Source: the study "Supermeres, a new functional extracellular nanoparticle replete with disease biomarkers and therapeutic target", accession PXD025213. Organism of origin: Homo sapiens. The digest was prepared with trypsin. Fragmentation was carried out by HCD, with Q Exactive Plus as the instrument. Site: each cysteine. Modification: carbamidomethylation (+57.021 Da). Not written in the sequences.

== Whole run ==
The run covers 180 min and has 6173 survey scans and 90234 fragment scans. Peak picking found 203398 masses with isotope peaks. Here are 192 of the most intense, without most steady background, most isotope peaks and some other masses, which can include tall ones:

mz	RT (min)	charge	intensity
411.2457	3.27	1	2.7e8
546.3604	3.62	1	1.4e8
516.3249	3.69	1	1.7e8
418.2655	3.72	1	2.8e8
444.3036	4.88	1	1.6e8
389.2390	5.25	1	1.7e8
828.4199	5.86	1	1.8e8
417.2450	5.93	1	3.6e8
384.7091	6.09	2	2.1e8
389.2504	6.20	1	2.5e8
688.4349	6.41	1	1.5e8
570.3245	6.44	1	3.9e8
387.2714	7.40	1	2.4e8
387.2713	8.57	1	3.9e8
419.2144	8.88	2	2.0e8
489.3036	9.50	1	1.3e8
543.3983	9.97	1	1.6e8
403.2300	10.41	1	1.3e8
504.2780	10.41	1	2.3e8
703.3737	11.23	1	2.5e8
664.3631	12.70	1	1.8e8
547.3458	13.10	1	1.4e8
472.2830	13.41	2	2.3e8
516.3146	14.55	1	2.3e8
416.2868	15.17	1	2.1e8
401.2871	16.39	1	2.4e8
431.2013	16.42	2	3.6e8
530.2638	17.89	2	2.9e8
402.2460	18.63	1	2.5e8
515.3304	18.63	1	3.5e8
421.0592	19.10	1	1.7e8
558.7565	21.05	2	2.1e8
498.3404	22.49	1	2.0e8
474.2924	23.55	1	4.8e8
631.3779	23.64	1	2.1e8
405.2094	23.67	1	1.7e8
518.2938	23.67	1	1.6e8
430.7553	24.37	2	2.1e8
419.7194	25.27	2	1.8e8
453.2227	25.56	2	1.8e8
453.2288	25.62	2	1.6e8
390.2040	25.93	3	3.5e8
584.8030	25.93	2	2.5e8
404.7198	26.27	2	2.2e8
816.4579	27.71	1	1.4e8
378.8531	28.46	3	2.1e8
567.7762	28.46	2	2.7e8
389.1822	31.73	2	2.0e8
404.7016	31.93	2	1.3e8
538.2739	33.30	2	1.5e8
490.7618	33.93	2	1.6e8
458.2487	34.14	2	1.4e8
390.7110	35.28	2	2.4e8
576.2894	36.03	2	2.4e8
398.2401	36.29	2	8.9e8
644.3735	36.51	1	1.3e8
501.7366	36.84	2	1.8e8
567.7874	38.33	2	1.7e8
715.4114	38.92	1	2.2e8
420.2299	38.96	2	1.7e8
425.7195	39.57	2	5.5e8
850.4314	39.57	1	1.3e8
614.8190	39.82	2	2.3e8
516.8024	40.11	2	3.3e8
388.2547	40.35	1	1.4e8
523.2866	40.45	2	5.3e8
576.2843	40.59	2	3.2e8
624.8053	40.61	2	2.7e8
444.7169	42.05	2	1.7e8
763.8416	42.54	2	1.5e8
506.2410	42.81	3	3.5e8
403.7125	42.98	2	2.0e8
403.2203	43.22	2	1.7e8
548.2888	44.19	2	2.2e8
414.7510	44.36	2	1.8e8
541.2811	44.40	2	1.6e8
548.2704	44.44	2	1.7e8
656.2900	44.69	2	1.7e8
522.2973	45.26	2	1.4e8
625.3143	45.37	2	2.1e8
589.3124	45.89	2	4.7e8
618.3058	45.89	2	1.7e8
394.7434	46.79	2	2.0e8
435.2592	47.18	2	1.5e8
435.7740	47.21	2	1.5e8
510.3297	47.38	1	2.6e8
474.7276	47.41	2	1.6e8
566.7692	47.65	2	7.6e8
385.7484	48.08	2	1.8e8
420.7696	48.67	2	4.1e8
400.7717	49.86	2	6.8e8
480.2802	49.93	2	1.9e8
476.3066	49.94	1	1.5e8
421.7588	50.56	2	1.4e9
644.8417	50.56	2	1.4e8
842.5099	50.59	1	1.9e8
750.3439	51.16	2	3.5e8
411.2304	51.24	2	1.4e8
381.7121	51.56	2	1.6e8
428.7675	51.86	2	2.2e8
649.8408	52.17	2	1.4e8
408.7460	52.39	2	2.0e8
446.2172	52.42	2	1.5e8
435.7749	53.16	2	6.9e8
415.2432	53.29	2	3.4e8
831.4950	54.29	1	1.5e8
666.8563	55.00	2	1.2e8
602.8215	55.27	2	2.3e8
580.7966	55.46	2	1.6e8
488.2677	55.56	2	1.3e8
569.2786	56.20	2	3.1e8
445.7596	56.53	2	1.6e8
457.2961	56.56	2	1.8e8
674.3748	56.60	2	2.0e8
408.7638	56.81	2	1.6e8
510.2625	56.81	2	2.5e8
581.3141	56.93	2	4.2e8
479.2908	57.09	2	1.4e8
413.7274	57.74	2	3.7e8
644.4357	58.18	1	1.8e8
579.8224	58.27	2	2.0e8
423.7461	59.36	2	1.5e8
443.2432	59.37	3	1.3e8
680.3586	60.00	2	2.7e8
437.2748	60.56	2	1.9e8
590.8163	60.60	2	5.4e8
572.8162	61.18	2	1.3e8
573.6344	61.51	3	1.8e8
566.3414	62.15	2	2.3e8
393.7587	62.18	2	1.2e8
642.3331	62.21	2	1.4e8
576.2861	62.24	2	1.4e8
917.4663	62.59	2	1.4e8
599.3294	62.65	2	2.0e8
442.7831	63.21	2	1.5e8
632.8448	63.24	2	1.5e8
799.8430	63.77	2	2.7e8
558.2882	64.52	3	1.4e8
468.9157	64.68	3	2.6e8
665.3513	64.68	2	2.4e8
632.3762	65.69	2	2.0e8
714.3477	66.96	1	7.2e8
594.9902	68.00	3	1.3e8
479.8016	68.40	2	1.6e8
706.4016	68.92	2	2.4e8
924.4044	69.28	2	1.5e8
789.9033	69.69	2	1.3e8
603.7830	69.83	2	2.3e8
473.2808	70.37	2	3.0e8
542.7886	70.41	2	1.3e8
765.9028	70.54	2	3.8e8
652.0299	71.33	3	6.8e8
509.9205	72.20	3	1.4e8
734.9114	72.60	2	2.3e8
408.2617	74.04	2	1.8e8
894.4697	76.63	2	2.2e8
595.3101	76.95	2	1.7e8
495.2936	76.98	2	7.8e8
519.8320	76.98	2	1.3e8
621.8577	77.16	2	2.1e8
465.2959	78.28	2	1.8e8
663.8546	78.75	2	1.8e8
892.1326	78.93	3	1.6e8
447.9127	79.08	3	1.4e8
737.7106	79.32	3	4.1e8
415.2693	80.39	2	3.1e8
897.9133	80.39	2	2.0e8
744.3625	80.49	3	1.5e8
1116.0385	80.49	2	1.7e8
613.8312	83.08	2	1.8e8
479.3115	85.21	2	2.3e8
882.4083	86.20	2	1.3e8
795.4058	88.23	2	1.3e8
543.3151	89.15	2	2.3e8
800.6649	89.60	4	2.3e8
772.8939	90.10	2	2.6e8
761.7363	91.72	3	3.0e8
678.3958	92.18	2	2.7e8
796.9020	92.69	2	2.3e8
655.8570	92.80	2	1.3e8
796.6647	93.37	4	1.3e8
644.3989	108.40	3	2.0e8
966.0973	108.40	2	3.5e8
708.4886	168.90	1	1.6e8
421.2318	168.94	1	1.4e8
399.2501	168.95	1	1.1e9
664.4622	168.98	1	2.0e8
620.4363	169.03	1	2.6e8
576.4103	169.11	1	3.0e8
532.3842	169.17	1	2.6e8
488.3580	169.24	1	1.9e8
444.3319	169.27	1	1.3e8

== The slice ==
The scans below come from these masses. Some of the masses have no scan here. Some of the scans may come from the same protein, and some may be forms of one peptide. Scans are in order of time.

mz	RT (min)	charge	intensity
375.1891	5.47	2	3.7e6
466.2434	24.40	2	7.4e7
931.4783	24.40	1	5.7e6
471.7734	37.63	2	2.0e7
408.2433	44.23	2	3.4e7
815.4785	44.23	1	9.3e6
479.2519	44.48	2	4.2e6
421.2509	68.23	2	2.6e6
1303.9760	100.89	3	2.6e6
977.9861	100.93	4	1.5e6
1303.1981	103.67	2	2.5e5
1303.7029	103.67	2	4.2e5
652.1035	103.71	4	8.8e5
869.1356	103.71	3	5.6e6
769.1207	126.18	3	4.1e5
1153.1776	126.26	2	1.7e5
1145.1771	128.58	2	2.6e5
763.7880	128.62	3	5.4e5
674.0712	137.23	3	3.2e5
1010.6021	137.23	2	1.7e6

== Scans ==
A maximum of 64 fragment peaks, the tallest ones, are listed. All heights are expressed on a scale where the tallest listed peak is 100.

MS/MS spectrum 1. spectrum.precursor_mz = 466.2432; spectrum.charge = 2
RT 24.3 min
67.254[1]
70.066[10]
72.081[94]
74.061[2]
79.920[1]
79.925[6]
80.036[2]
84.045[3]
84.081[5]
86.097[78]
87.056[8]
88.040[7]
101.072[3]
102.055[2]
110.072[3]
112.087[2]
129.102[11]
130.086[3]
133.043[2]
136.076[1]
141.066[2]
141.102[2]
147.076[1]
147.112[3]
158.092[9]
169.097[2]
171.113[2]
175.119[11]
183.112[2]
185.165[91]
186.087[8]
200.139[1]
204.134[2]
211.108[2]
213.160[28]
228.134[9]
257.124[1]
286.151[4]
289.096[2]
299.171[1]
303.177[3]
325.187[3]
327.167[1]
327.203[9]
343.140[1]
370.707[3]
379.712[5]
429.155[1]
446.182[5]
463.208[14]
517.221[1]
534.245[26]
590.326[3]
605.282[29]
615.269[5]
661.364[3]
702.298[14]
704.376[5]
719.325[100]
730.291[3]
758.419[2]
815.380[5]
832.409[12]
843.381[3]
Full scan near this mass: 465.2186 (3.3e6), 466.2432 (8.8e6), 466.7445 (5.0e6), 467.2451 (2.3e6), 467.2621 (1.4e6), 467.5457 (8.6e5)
Peptide call: VLNAACQR, near certain
Ions assigned:
y1: 175.119
y2: 303.177
y3: 463.208
y4: 534.245
y5: 605.282
y6: 719.325
y7: 832.409
b2: 213.160
b3: 327.203
y1-NH3: 158.092
y2-NH3: 286.151
y3-NH3: 446.182
y4-NH3: 517.221
y6-NH3: 702.298
y7-NH3: 815.380
a2: 185.165
internal NA: 186.087
internal LN-CO: 200.139
internal LN: 228.134
internal NAA: 257.124
internal CQ: 289.096
internal LNA: 299.171
immonium V: 72.081
immonium Q-NH3: 84.045
immonium L/I: 86.097
immonium N: 87.056
immonium Q: 101.072
immonium R-NH3: 112.087
immonium C(cam): 133.043

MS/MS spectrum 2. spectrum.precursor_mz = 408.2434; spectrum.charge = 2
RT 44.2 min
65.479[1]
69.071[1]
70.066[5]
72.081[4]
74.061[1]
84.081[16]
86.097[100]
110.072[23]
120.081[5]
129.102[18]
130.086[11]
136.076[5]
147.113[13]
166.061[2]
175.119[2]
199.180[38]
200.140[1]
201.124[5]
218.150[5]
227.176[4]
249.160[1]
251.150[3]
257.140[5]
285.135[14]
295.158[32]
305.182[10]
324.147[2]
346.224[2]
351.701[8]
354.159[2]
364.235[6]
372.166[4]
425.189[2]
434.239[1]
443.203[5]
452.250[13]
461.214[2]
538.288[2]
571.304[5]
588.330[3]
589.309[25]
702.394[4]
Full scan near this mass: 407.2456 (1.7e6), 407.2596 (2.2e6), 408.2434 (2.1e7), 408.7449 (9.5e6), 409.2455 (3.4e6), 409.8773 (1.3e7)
Peptide call: LIHFSAK, near certain
Ions assigned:
y1: 147.113
y2: 218.150
y3: 305.182
y4: 452.250
y5: 589.309
y5^2: 295.158
y6: 702.394
y6^2: 351.701
b2: 227.176
b3: 364.235
y1-H2O: 129.102
y1-NH3: 130.086
y2-H2O: 200.140
y2-NH3: 201.124
y4-H2O: 434.239
y5-H2O: 571.304
b3-H2O: 346.224
a2: 199.180
internal IH: 251.150
internal HF-CO: 257.140
internal HF: 285.135
internal HFS: 372.166
internal HFSA: 443.203
immonium K-NH3: 84.081
immonium L/I: 86.097
immonium H: 110.072
immonium F: 120.081

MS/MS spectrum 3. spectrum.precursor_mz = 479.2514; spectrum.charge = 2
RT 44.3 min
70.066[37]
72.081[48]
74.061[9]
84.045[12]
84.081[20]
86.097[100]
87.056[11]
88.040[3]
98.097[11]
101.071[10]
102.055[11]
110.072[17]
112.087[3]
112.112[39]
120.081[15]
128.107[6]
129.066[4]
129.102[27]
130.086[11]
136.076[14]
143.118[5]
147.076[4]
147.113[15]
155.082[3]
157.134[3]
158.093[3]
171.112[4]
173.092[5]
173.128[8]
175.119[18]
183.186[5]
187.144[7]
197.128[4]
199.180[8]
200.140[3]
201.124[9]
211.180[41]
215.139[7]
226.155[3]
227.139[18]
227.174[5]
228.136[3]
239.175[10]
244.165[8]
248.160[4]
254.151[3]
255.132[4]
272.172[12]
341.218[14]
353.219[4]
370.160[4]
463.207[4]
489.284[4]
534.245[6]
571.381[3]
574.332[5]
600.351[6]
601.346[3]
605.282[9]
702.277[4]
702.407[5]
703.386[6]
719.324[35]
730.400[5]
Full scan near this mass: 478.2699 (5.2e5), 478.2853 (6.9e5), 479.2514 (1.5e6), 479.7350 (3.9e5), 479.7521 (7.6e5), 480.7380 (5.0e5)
Relative to scan 1, the neutral mass is about 26.02 Da heavier. Shared peaks include that scan's y1, y3, y4, y5 and y6. Moved by the same mass: scan 1's b2 to 239.175, b3 to 353.219.
Peptide call: (+26)-VLNAACQR, likely
Ions assigned:
y1: 175.119
y3: 463.207
y4: 534.245
y5: 605.282
y6: 719.324
b2: 239.175
b3: 353.219
y1-NH3: 158.093
a1: 98.097
a2: 211.180
immonium V: 72.081
immonium Q-NH3: 84.045
immonium L/I: 86.097
immonium N: 87.056
immonium Q: 101.071
immonium R-NH3: 112.087

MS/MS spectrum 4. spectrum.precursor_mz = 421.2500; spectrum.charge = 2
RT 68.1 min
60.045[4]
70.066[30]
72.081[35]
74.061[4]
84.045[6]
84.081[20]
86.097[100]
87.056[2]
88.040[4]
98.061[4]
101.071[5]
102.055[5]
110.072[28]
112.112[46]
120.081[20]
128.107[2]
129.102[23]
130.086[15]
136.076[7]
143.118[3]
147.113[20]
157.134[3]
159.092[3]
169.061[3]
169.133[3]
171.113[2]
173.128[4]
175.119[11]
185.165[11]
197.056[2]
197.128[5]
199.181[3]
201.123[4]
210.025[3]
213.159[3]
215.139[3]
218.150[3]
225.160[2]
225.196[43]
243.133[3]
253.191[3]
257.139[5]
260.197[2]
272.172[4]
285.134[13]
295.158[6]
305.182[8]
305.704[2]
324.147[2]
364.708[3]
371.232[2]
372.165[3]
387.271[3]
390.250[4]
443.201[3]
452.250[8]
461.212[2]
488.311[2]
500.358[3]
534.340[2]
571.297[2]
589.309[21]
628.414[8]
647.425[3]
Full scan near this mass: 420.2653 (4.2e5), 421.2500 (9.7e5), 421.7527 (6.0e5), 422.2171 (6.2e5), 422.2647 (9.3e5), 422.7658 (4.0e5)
Against scan 2, this peptide measures about 26.01 Da heavier. Shared peaks include scan 2's y1, y2, y3, y4, y5 and y5^2. Shifted by that mass: that scan's b2 to 253.191, b3 to 390.250.
Peptide call: (+26)-LIHFSAK, likely
Ions assigned:
y1: 147.113
y2: 218.150
y3: 305.182
y4: 452.250
y5: 589.309
y5^2: 295.158
b2: 253.191
b3: 390.250
y1-H2O: 129.102
y1-NH3: 130.086
y2-NH3: 201.123
y5-H2O: 571.297
a1: 112.112
a2: 225.196
internal HF-CO: 257.139
internal HF: 285.134
internal HFS: 372.165
internal HFSA: 443.201
immonium S: 60.045
immonium K-NH3: 84.081
immonium L/I: 86.097
immonium H: 110.072
immonium F: 120.081

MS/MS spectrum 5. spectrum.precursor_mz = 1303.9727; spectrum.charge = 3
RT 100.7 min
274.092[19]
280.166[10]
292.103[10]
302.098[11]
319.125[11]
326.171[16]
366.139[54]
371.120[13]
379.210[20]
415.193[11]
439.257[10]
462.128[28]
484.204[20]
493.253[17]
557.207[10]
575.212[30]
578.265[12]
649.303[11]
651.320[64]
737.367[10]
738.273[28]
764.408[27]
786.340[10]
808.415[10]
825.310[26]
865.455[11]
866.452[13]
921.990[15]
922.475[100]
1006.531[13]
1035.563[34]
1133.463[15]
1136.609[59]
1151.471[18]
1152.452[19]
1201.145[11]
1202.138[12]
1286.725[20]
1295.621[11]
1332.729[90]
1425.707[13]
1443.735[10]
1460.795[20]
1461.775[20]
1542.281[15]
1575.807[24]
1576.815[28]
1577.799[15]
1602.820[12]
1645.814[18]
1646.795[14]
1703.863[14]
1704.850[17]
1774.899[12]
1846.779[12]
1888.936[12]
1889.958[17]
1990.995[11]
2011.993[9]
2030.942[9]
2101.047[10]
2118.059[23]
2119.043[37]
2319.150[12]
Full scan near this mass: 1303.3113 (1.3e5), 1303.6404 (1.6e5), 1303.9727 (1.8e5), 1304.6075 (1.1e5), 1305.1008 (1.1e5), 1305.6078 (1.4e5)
Peptide call: DDACLYSPASAPEVITVGATN(deam)AQDQPVTLGTLGTNFGR selected as M+2, likely; or DDACLYSPASAPEVITVGATNAQDQ(deam)PVTLGTLGTNFGR selected as M+2, long shot; or DDACLYSPASAPEVITVGATNAQ(deam)DQPVTLGTLGTNFGR selected as M+2, long shot; or DDACLYSPASAPEVITVGATNAQDQPVTLGTLGTNFGR selected as M+3, long shot
The 1 Da shift has two readings: isotope or deamidation.
Ions assigned, taking the likeliest candidate:
y3: 379.210
y4: 493.253
y6: 651.320
y7: 764.408
y8: 865.455
y9: 922.475
y10: 1035.563
y11: 1136.609
y13: 1332.729
y14: 1460.795
y15: 1575.807
y16: 1703.863
y17: 1774.899
y18: 1889.958
y19: 1990.995
y21: 2119.043
y23: 2319.150
y31^2: 1542.281
b3: 302.098
b4: 462.128
b5: 575.212
b6: 738.273
b7: 825.310
b11: 1151.471
y14-NH3: 1443.735
y21-H2O: 2101.047
y32-H2O^2: 1576.815
b5-H2O: 557.207
b11-H2O: 1133.463
internal PEV: 326.171
internal PEVI: 439.257
y8 13C: 866.452

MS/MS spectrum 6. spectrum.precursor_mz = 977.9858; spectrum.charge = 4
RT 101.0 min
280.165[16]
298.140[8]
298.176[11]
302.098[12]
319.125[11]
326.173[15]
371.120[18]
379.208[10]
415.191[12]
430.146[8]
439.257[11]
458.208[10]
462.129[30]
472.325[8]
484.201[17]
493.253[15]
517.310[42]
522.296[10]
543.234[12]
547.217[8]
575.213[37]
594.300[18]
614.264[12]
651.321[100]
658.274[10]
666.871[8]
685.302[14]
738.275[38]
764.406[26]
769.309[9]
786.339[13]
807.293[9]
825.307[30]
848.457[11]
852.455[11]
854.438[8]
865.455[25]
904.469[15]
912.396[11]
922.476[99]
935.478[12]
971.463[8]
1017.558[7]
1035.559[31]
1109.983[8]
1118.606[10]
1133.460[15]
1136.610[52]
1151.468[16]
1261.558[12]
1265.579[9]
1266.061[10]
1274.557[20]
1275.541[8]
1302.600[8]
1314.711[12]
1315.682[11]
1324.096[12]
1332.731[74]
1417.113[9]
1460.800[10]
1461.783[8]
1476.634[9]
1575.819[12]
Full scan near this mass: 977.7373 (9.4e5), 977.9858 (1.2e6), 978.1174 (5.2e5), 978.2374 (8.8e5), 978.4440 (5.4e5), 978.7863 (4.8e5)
Peptide call: DDACLYSPASAPEVITVGATNAQDQPVTLGTLGTNFGR selected as M+2, very likely; or DDACLYSPASAPEVITVGATN(deam)AQDQPVTLGTLGTNFGR selected as M+1, long shot
The 1 Da shift has two readings: isotope or deamidation.
Ions assigned, taking the likeliest candidate:
y3: 379.208
y4: 493.253
y5: 594.300
y6: 651.321
y7: 764.406
y8: 865.455
y9: 922.476
y10: 1035.559
y11: 1136.610
y13: 1332.731
y13^2: 666.871
y14: 1460.800
y15: 1575.819
b3: 302.098
b4: 462.129
b5: 575.213
b6: 738.275
b7: 825.307
b11: 1151.468
b14: 1476.634
y9-H2O: 904.469
y10-H2O: 1017.558
y11-H2O: 1118.606
y13-H2O: 1314.711
b7-H2O: 807.293
b11-H2O: 1133.460
a5: 547.217
internal PVT-H2O: 280.165
internal APE: 298.140
internal PVT: 298.176
internal PEV: 326.173
internal TNAQ: 415.191
internal PEVI: 439.257

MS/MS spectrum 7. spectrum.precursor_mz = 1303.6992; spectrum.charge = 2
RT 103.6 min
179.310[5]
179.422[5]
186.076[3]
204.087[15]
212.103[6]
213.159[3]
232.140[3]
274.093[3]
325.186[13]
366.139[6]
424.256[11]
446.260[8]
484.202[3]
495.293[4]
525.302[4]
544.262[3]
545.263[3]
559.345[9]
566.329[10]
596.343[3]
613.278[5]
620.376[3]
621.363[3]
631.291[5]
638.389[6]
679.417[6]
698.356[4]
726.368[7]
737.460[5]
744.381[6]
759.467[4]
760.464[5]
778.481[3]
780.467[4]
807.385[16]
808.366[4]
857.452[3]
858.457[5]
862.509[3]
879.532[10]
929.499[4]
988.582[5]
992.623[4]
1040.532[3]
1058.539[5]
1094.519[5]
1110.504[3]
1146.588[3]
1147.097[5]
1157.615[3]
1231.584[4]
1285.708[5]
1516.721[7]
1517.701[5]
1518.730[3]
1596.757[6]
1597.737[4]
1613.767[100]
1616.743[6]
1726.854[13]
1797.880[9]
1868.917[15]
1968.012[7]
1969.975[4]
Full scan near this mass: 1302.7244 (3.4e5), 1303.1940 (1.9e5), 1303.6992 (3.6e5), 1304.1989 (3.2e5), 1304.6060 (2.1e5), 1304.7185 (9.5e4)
Peptide call: VLTPNLVAALPPSTHGAGWQLFCR selected as M+1, very likely
Ions assigned:
y9: 1094.519
y10: 1231.584
y13: 1516.721
y14: 1613.767
y14^2: 807.385
y15: 1726.854
y16: 1797.880
y17: 1868.917
y18: 1968.012
y21^2: 1146.588
b2: 213.159
b5: 525.302
b6: 638.389
b7: 737.460
b9: 879.532
b10: 992.623
y14-NH3: 1596.757
b6-H2O: 620.376
b6-NH3: 621.363
b9-NH3: 862.509
internal PN: 212.103
internal PNL: 325.186
internal PNLV: 424.256
internal PNLVA: 495.293
internal PNLVAA: 566.329
y21^2 13C: 1147.097

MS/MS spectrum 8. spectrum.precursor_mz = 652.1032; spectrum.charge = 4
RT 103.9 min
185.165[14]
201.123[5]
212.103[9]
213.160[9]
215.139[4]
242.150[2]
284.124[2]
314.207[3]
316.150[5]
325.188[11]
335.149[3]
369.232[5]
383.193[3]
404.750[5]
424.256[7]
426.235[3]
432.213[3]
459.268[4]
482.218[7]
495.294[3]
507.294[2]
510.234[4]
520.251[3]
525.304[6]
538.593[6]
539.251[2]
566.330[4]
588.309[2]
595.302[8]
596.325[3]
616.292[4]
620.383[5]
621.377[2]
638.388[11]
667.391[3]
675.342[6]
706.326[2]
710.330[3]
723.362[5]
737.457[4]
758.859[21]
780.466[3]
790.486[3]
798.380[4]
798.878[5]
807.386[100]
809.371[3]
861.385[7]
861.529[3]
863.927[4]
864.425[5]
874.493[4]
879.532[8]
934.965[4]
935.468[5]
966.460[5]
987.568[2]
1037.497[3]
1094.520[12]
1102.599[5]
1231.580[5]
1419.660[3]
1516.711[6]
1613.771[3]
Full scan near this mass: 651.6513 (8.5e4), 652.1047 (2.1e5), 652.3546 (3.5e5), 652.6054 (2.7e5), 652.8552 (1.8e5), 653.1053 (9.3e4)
Peptide call: VLTPNLVAALPPSTHGAGWQLFCR, near certain
Ions assigned:
y2: 335.149
y3: 482.218
y4: 595.302
y5: 723.362
y7: 966.460
y8: 1037.497
y9: 1094.520
y10: 1231.580
y10^2: 616.292
y12: 1419.660
y12^2: 710.330
y13: 1516.711
y13^2: 758.859
y14: 1613.771
y14^2: 807.386
y14^3: 538.593
y15^2: 863.927
y17^2: 934.965
b2: 213.160
b3: 314.207
b5: 525.304
b6: 638.388
b7: 737.457
b9: 879.532
y9-NH3^2: 539.251
y14-H2O^2: 798.380
y14-NH3^2: 798.878
b5-H2O: 507.294
b6-H2O: 620.383
b8-H2O: 790.486
a2: 185.165
internal PN: 212.103
internal LT: 215.139
internal QL: 242.150
internal PNL: 325.188
internal PPST: 383.193
internal PNLV: 424.256
internal LTPN: 426.235
internal PNLVA: 495.294
internal PPSTH: 520.251
internal PNLVAA: 566.330
y15^2 13C: 864.425
y17^2 13C: 935.468

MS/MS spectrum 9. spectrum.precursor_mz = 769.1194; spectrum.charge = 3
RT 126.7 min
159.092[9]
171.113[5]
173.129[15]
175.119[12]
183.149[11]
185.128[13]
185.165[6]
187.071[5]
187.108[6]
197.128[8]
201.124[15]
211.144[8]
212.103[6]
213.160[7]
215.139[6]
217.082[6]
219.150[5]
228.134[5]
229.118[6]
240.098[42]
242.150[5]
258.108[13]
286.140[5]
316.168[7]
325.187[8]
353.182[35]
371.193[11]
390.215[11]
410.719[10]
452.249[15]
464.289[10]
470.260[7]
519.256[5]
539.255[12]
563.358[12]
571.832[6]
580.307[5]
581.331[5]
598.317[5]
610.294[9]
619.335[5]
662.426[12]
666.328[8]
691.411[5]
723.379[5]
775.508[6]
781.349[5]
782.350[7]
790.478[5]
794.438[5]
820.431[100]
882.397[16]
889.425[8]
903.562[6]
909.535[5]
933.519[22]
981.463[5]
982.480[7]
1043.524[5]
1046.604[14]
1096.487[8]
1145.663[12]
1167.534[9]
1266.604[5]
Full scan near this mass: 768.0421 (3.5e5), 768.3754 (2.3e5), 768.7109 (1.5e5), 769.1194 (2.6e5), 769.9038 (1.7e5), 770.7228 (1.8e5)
Peptide call: (ac)-SQLVQPVGPLVVLLPLAGGYSR, very likely
Ions assigned:
y1: 175.119
y5: 539.255
y6: 610.294
y7: 723.379
y8: 820.431
y8^2: 410.719
y9: 933.519
y10: 1046.604
y11: 1145.663
b2: 258.108
b3: 371.193
b4: 470.260
b5: 598.317
b7: 794.438
y18-H2O^2: 909.535
b2-H2O: 240.098
b3-H2O: 353.182
b4-H2O: 452.249
b5-H2O: 580.307
internal PL-CO: 183.149
internal LA: 185.128
internal LV-CO: 185.165
internal PV: 197.128
internal PL: 211.144
internal LV: 213.160
internal VQ: 228.134
internal QL: 242.150
internal VQP: 325.187
internal PVGPL: 464.289
internal PVGPLV: 563.358

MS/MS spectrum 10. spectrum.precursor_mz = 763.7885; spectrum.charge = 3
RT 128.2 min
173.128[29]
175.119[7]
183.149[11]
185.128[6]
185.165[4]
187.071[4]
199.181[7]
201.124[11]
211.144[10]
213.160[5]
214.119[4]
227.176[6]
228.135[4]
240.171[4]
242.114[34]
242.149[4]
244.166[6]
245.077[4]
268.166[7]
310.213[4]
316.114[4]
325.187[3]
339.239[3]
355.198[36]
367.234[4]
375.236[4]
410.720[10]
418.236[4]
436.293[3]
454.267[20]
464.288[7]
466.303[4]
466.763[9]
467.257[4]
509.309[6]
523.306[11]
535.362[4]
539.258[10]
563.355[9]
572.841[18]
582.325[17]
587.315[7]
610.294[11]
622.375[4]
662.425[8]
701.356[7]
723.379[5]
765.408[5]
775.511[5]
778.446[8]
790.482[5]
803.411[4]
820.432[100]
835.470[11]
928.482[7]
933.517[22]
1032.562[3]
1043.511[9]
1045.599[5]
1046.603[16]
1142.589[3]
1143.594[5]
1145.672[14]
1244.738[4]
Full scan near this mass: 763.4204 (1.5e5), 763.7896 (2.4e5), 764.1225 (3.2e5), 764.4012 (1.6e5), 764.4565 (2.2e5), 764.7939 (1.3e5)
Against scan 9, the neutral mass is about 15.99 Da lighter. Shared peaks include that scan's y5, y6, y7, y8, y8^2, y9, y10 and y11. Shifted by that mass: that scan's b2 to 242.114, b3 to 355.198, b4 to 454.267, b5 to 582.325, b7 to 778.446.
Peptide call: (+26)-SQLVQPVGPLVVLLPLAGGYSR, very likely
Ions assigned:
y1: 175.119
y5: 539.258
y6: 610.294
y7: 723.379
y8: 820.432
y8^2: 410.720
y9: 933.517
y9^2: 467.257
y10: 1046.603
y11: 1145.672
y12: 1244.738
b2: 242.114
b3: 355.198
b4: 454.267
b5: 582.325
b7: 778.446
b8: 835.470
b10: 1045.599
y8-NH3: 803.411
a2: 214.119
internal PL-CO: 183.149
internal LA: 185.128
internal LV-CO: 185.165
internal LL-CO: 199.181
internal PL: 211.144
internal LV: 213.160
internal LL: 227.176
internal VQ: 228.135
internal QL: 242.149
internal GPL: 268.166
internal PLV: 310.213
internal VQP: 325.187
internal VGPL: 367.234
internal PVGPL: 464.288
internal PVGPLV: 563.355

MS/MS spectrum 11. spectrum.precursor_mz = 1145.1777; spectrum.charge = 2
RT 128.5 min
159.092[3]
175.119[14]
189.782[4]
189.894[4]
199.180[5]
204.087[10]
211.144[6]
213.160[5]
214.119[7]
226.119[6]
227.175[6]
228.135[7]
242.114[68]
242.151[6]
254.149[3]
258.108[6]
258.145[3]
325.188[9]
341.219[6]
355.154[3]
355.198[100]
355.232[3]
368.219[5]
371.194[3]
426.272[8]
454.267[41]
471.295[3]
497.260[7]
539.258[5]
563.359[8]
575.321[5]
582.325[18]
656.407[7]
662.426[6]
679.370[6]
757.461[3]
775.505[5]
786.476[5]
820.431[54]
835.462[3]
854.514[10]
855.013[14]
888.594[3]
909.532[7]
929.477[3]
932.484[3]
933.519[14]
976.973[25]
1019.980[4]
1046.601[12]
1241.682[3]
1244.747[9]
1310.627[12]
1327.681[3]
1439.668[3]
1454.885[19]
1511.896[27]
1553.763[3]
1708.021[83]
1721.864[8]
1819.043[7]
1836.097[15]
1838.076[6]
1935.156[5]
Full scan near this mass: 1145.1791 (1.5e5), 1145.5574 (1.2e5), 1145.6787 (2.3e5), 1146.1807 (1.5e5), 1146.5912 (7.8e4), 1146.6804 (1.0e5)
The same neutral mass as scan 10, at another charge and at about the same time. Shared peaks include that scan's b5, b8, y1, y5, y8, y9, y10 and y12.
Peptide call: (+26)-SQLVQPVGPLVVLLPLAGGYSR, very likely
Ions assigned:
y1: 175.119
y5: 539.258
y8: 820.431
y9: 933.519
y10: 1046.601
y12: 1244.747
y14: 1454.885
y15: 1511.896
y17: 1708.021
y17^2: 854.514
y19: 1935.156
b2: 242.114
b3: 355.198
b4: 454.267
b5: 582.325
b8: 835.462
y18-NH3: 1819.043
y18-H2O^2: 909.532
a2: 214.119
a4: 426.272
internal LL-CO: 199.180
internal PL: 211.144
internal LV: 213.160
internal QP: 226.119
internal LL: 227.175
internal VQ: 228.135
internal QL: 242.151
internal PVG: 254.149
internal VQP: 325.188
internal QLV: 341.219
internal PVGPLV: 563.359
y17^2 13C: 855.013

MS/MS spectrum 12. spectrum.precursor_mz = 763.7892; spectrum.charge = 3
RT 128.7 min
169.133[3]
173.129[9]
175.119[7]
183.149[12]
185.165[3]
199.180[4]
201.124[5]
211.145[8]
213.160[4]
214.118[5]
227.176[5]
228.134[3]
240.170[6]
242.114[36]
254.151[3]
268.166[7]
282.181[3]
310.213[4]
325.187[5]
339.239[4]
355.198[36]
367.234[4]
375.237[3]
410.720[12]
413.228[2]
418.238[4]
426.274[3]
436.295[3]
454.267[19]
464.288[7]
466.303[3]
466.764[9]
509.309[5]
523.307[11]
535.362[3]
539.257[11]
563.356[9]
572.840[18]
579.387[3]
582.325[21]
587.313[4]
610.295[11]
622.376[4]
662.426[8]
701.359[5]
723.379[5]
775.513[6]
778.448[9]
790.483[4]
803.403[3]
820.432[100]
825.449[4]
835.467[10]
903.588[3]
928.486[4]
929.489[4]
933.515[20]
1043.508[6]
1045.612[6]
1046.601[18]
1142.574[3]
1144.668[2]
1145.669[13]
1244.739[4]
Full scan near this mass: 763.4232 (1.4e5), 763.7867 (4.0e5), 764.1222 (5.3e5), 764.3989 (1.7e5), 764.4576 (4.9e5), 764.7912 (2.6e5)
The same precursor as scan 10. Shared peaks include that scan's y6, y7, y8, y8^2, y9, y10, y11 and y12.
Peptide call: (+26)-SQLVQPVGPLVVLLPLAGGYSR, very likely
Ions assigned:
y1: 175.119
y5: 539.257
y6: 610.295
y7: 723.379
y8: 820.432
y8^2: 410.720
y9: 933.515
y10: 1046.601
y11: 1145.669
y12: 1244.739
b2: 242.114
b3: 355.198
b4: 454.267
b5: 582.325
b7: 778.448
b8: 835.467
b10: 1045.612
b11: 1144.668
y8-NH3: 803.403
a2: 214.118
a4: 426.274
internal PL-CO: 183.149
internal LV-CO: 185.165
internal LL-CO: 199.180
internal PL: 211.145
internal LV: 213.160
internal LL: 227.176
internal VQ: 228.134
internal PVG: 254.151
internal GPL: 268.166
internal PLA: 282.181
internal PLV: 310.213
internal VQP: 325.187
internal VGPL: 367.234
internal PVGPL: 464.288
internal PVGPLV: 563.356

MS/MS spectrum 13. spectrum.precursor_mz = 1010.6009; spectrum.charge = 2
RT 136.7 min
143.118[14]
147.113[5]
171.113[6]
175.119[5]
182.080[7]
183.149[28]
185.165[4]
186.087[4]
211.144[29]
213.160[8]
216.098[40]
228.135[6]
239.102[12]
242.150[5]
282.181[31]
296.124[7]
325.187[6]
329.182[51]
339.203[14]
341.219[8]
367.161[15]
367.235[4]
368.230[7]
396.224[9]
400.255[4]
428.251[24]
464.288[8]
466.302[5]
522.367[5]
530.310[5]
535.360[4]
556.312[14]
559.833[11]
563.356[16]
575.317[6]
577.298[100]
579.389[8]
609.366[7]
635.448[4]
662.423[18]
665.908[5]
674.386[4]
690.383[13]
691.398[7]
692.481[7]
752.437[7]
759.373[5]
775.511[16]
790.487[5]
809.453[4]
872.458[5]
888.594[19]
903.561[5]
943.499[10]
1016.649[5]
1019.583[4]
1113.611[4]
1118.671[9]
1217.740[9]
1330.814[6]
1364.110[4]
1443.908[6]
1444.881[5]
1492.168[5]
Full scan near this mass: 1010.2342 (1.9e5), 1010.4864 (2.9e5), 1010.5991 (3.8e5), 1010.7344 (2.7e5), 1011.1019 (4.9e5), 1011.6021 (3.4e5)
Peptide call: SQLVQPVGPLVVLLPLAGGY, near certain
Ions assigned:
y1: 182.080
y2: 239.102
y3: 296.124
y4: 367.161
y6: 577.298
y7: 690.383
b2: 216.098
b3: 329.182
b4: 428.251
b5: 556.312
b7: 752.437
b8: 809.453
b10: 1019.583
b11: 1118.671
b12: 1217.740
b13: 1330.814
b14: 1443.908
a4: 400.255
internal PL-CO: 183.149
internal LV-CO: 185.165
internal AGG: 186.087
internal PL: 211.144
internal LV: 213.160
internal VQ: 228.135
internal QL: 242.150
internal PLA: 282.181
internal VQP: 325.187
internal PLAG: 339.203
internal QLV: 341.219
internal VGPL: 367.235
internal PLAGG: 396.224
internal PVGPL: 464.288
internal PLVVL: 522.367
internal PVGPLV: 563.356
internal PLVVLL: 635.448

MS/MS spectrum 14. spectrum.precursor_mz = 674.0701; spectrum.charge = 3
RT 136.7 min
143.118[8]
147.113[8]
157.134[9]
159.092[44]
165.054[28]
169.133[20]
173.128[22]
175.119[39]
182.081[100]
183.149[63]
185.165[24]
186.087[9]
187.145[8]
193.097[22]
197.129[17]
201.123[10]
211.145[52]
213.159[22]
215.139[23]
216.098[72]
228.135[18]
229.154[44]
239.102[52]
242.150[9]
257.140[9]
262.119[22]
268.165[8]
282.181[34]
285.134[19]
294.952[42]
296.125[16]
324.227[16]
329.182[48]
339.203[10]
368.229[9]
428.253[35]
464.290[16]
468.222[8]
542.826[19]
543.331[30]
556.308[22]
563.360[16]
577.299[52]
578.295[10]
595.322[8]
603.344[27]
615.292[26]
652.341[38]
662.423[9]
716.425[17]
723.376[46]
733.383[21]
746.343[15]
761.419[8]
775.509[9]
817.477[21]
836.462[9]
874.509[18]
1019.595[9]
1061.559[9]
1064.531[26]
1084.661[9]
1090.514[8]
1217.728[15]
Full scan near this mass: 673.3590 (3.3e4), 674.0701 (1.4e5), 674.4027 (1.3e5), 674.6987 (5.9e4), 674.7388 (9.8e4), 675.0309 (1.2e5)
The same neutral mass as scan 13, in a different charge state and at about the same time. Shared peaks include that scan's b4, b5, b10, b12, y1, y2, y3 and y6.
Peptide call: SQLVQPVGPLVVLLPLAGGY, near certain
Ions assigned:
y1: 182.081
y2: 239.102
y3: 296.125
y6: 577.299
b2: 216.098
b3: 329.182
b4: 428.253
b5: 556.308
b10: 1019.595
b12: 1217.728
internal AGG: 186.087
internal LAG: 242.150
internal GPL: 268.165
internal PLA: 282.181
internal LLP: 324.227
internal PLAG: 339.203
internal PVGPL: 464.290
internal PVGPLV: 563.360

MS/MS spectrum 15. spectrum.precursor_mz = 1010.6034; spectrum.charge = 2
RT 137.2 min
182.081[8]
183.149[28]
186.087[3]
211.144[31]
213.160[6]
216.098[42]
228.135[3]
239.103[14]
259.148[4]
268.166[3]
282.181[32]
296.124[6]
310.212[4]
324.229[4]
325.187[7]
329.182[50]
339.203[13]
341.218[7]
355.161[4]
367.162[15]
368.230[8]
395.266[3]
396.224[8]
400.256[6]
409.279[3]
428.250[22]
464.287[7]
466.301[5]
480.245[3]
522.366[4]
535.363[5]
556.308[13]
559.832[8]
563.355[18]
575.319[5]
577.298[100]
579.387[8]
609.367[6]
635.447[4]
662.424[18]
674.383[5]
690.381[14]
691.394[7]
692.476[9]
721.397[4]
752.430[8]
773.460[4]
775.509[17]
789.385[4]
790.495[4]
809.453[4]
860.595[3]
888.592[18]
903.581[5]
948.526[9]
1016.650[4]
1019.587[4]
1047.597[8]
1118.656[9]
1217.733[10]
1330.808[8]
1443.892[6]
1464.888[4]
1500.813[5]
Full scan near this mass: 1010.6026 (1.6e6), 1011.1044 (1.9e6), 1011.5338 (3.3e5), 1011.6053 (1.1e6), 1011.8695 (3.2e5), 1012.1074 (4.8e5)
Same neutral mass as scan 14, at another charge and at about the same time. The peaks in common include that scan's b4, b5, b10, b12, y1, y2, y3 and y6.
Peptide call: SQLVQPVGPLVVLLPLAGGY, near certain
Ions assigned:
y1: 182.081
y2: 239.103
y3: 296.124
y4: 367.162
y5: 480.245
y6: 577.298
y7: 690.381
y15: 1464.888
b2: 216.098
b3: 329.182
b4: 428.250
b5: 556.308
b7: 752.430
b8: 809.453
b10: 1019.587
b11: 1118.656
b12: 1217.733
b13: 1330.808
b14: 1443.892
a4: 400.256
internal PL-CO: 183.149
internal AGG: 186.087
internal PL: 211.144
internal LV: 213.160
internal VQ: 228.135
internal GPL: 268.166
internal PLA: 282.181
internal PLV: 310.212
internal LLP: 324.229
internal VQP: 325.187
internal PLAG: 339.203
internal QLV: 341.218
internal LPLA: 395.266
internal PLAGG: 396.224
internal PLVV: 409.279
internal PVGPL: 464.287
internal PLVVL: 522.366
internal PVGPLV: 563.355
internal PLVVLL: 635.447

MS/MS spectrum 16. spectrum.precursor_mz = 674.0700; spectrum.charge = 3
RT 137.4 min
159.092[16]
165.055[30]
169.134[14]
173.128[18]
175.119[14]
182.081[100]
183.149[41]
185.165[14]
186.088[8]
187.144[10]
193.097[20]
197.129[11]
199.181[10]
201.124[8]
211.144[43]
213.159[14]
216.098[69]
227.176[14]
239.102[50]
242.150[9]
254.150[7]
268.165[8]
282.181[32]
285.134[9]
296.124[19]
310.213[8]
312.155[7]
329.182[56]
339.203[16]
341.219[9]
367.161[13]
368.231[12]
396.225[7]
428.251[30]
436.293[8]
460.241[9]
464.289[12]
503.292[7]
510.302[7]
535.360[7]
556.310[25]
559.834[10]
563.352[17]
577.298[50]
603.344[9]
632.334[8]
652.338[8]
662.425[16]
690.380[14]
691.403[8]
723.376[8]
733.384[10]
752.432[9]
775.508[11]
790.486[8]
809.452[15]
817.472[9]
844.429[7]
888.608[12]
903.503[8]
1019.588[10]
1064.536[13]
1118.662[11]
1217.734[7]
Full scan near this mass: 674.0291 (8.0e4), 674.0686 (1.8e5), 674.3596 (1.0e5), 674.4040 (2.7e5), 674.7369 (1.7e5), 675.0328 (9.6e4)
Same precursor as scan 14. Shared peaks include scan 14's b4, b5, b10, b12, y1, y2, y3 and y6.
Peptide call: SQLVQPVGPLVVLLPLAGGY, near certain
Ions assigned:
y1: 182.081
y2: 239.102
y3: 296.124
y4: 367.161
y6: 577.298
y7: 690.380
b2: 216.098
b3: 329.182
b4: 428.251
b5: 556.310
b7: 752.432
b8: 809.452
b10: 1019.588
b11: 1118.662
b12: 1217.734
b3-NH3: 312.155
internal PV-CO: 169.134
internal PL-CO: 183.149
internal LV-CO: 185.165
internal AGG: 186.088
internal PV: 197.129
internal LL-CO: 199.181
internal PL: 211.144
internal LV: 213.159
internal LL: 227.176
internal QL: 242.150
internal PVG: 254.150
internal GPL: 268.165
internal PLA: 282.181
internal PLV: 310.213
internal PLAG: 339.203
internal QLV: 341.219
internal PLAGG: 396.225
internal PVGPL: 464.289
internal PVGPLV: 563.352

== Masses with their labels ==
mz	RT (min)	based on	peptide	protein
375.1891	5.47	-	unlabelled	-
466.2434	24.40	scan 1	VLNAACQR	PCSK9
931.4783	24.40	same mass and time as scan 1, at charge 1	VLNAACQR	PCSK9
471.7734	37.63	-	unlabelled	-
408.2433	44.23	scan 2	LIHFSAK	PCSK9
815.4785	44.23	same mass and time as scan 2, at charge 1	LIHFSAK	PCSK9
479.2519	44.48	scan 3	(+26)-VLNAACQR (uncertain)	PCSK9, if the peptide is right
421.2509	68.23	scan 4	(+26)-LIHFSAK (uncertain)	PCSK9, if the peptide is right
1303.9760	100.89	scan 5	DDACLYSPASAPEVITVGATN(deam)AQDQPVTLGTLGTNFGR selected as M+2 (uncertain)	PCSK9
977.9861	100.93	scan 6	DDACLYSPASAPEVITVGATNAQDQPVTLGTLGTNFGR selected as M+2	PCSK9
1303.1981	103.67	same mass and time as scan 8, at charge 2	VLTPNLVAALPPSTHGAGWQLFCR	PCSK9
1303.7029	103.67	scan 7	VLTPNLVAALPPSTHGAGWQLFCR selected as M+1	PCSK9
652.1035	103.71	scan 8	VLTPNLVAALPPSTHGAGWQLFCR	PCSK9
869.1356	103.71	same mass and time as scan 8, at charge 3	VLTPNLVAALPPSTHGAGWQLFCR	PCSK9
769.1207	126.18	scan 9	(ac)-SQLVQPVGPLVVLLPLAGGYSR	PCSK9
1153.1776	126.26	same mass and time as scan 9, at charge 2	(ac)-SQLVQPVGPLVVLLPLAGGYSR	PCSK9
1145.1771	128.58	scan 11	(+26)-SQLVQPVGPLVVLLPLAGGYSR	PCSK9
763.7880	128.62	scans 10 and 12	(+26)-SQLVQPVGPLVVLLPLAGGYSR	PCSK9
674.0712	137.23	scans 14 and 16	SQLVQPVGPLVVLLPLAGGY	PCSK9
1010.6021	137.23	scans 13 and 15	SQLVQPVGPLVVLLPLAGGY	PCSK9

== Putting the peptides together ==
- Scans 1, 2, 5, 6, 7, 8, 9, 10, 11, 12, 13, 14, 15 and 16: 6 peptides of Proprotein convertase subtilisin/kexin type 9 (PCSK9, Q8NBP7). These scans cover residues 274-303, 320-357, 415-421 and 435-458 of its 692 residues. Scans 3 and 4 may belong here too.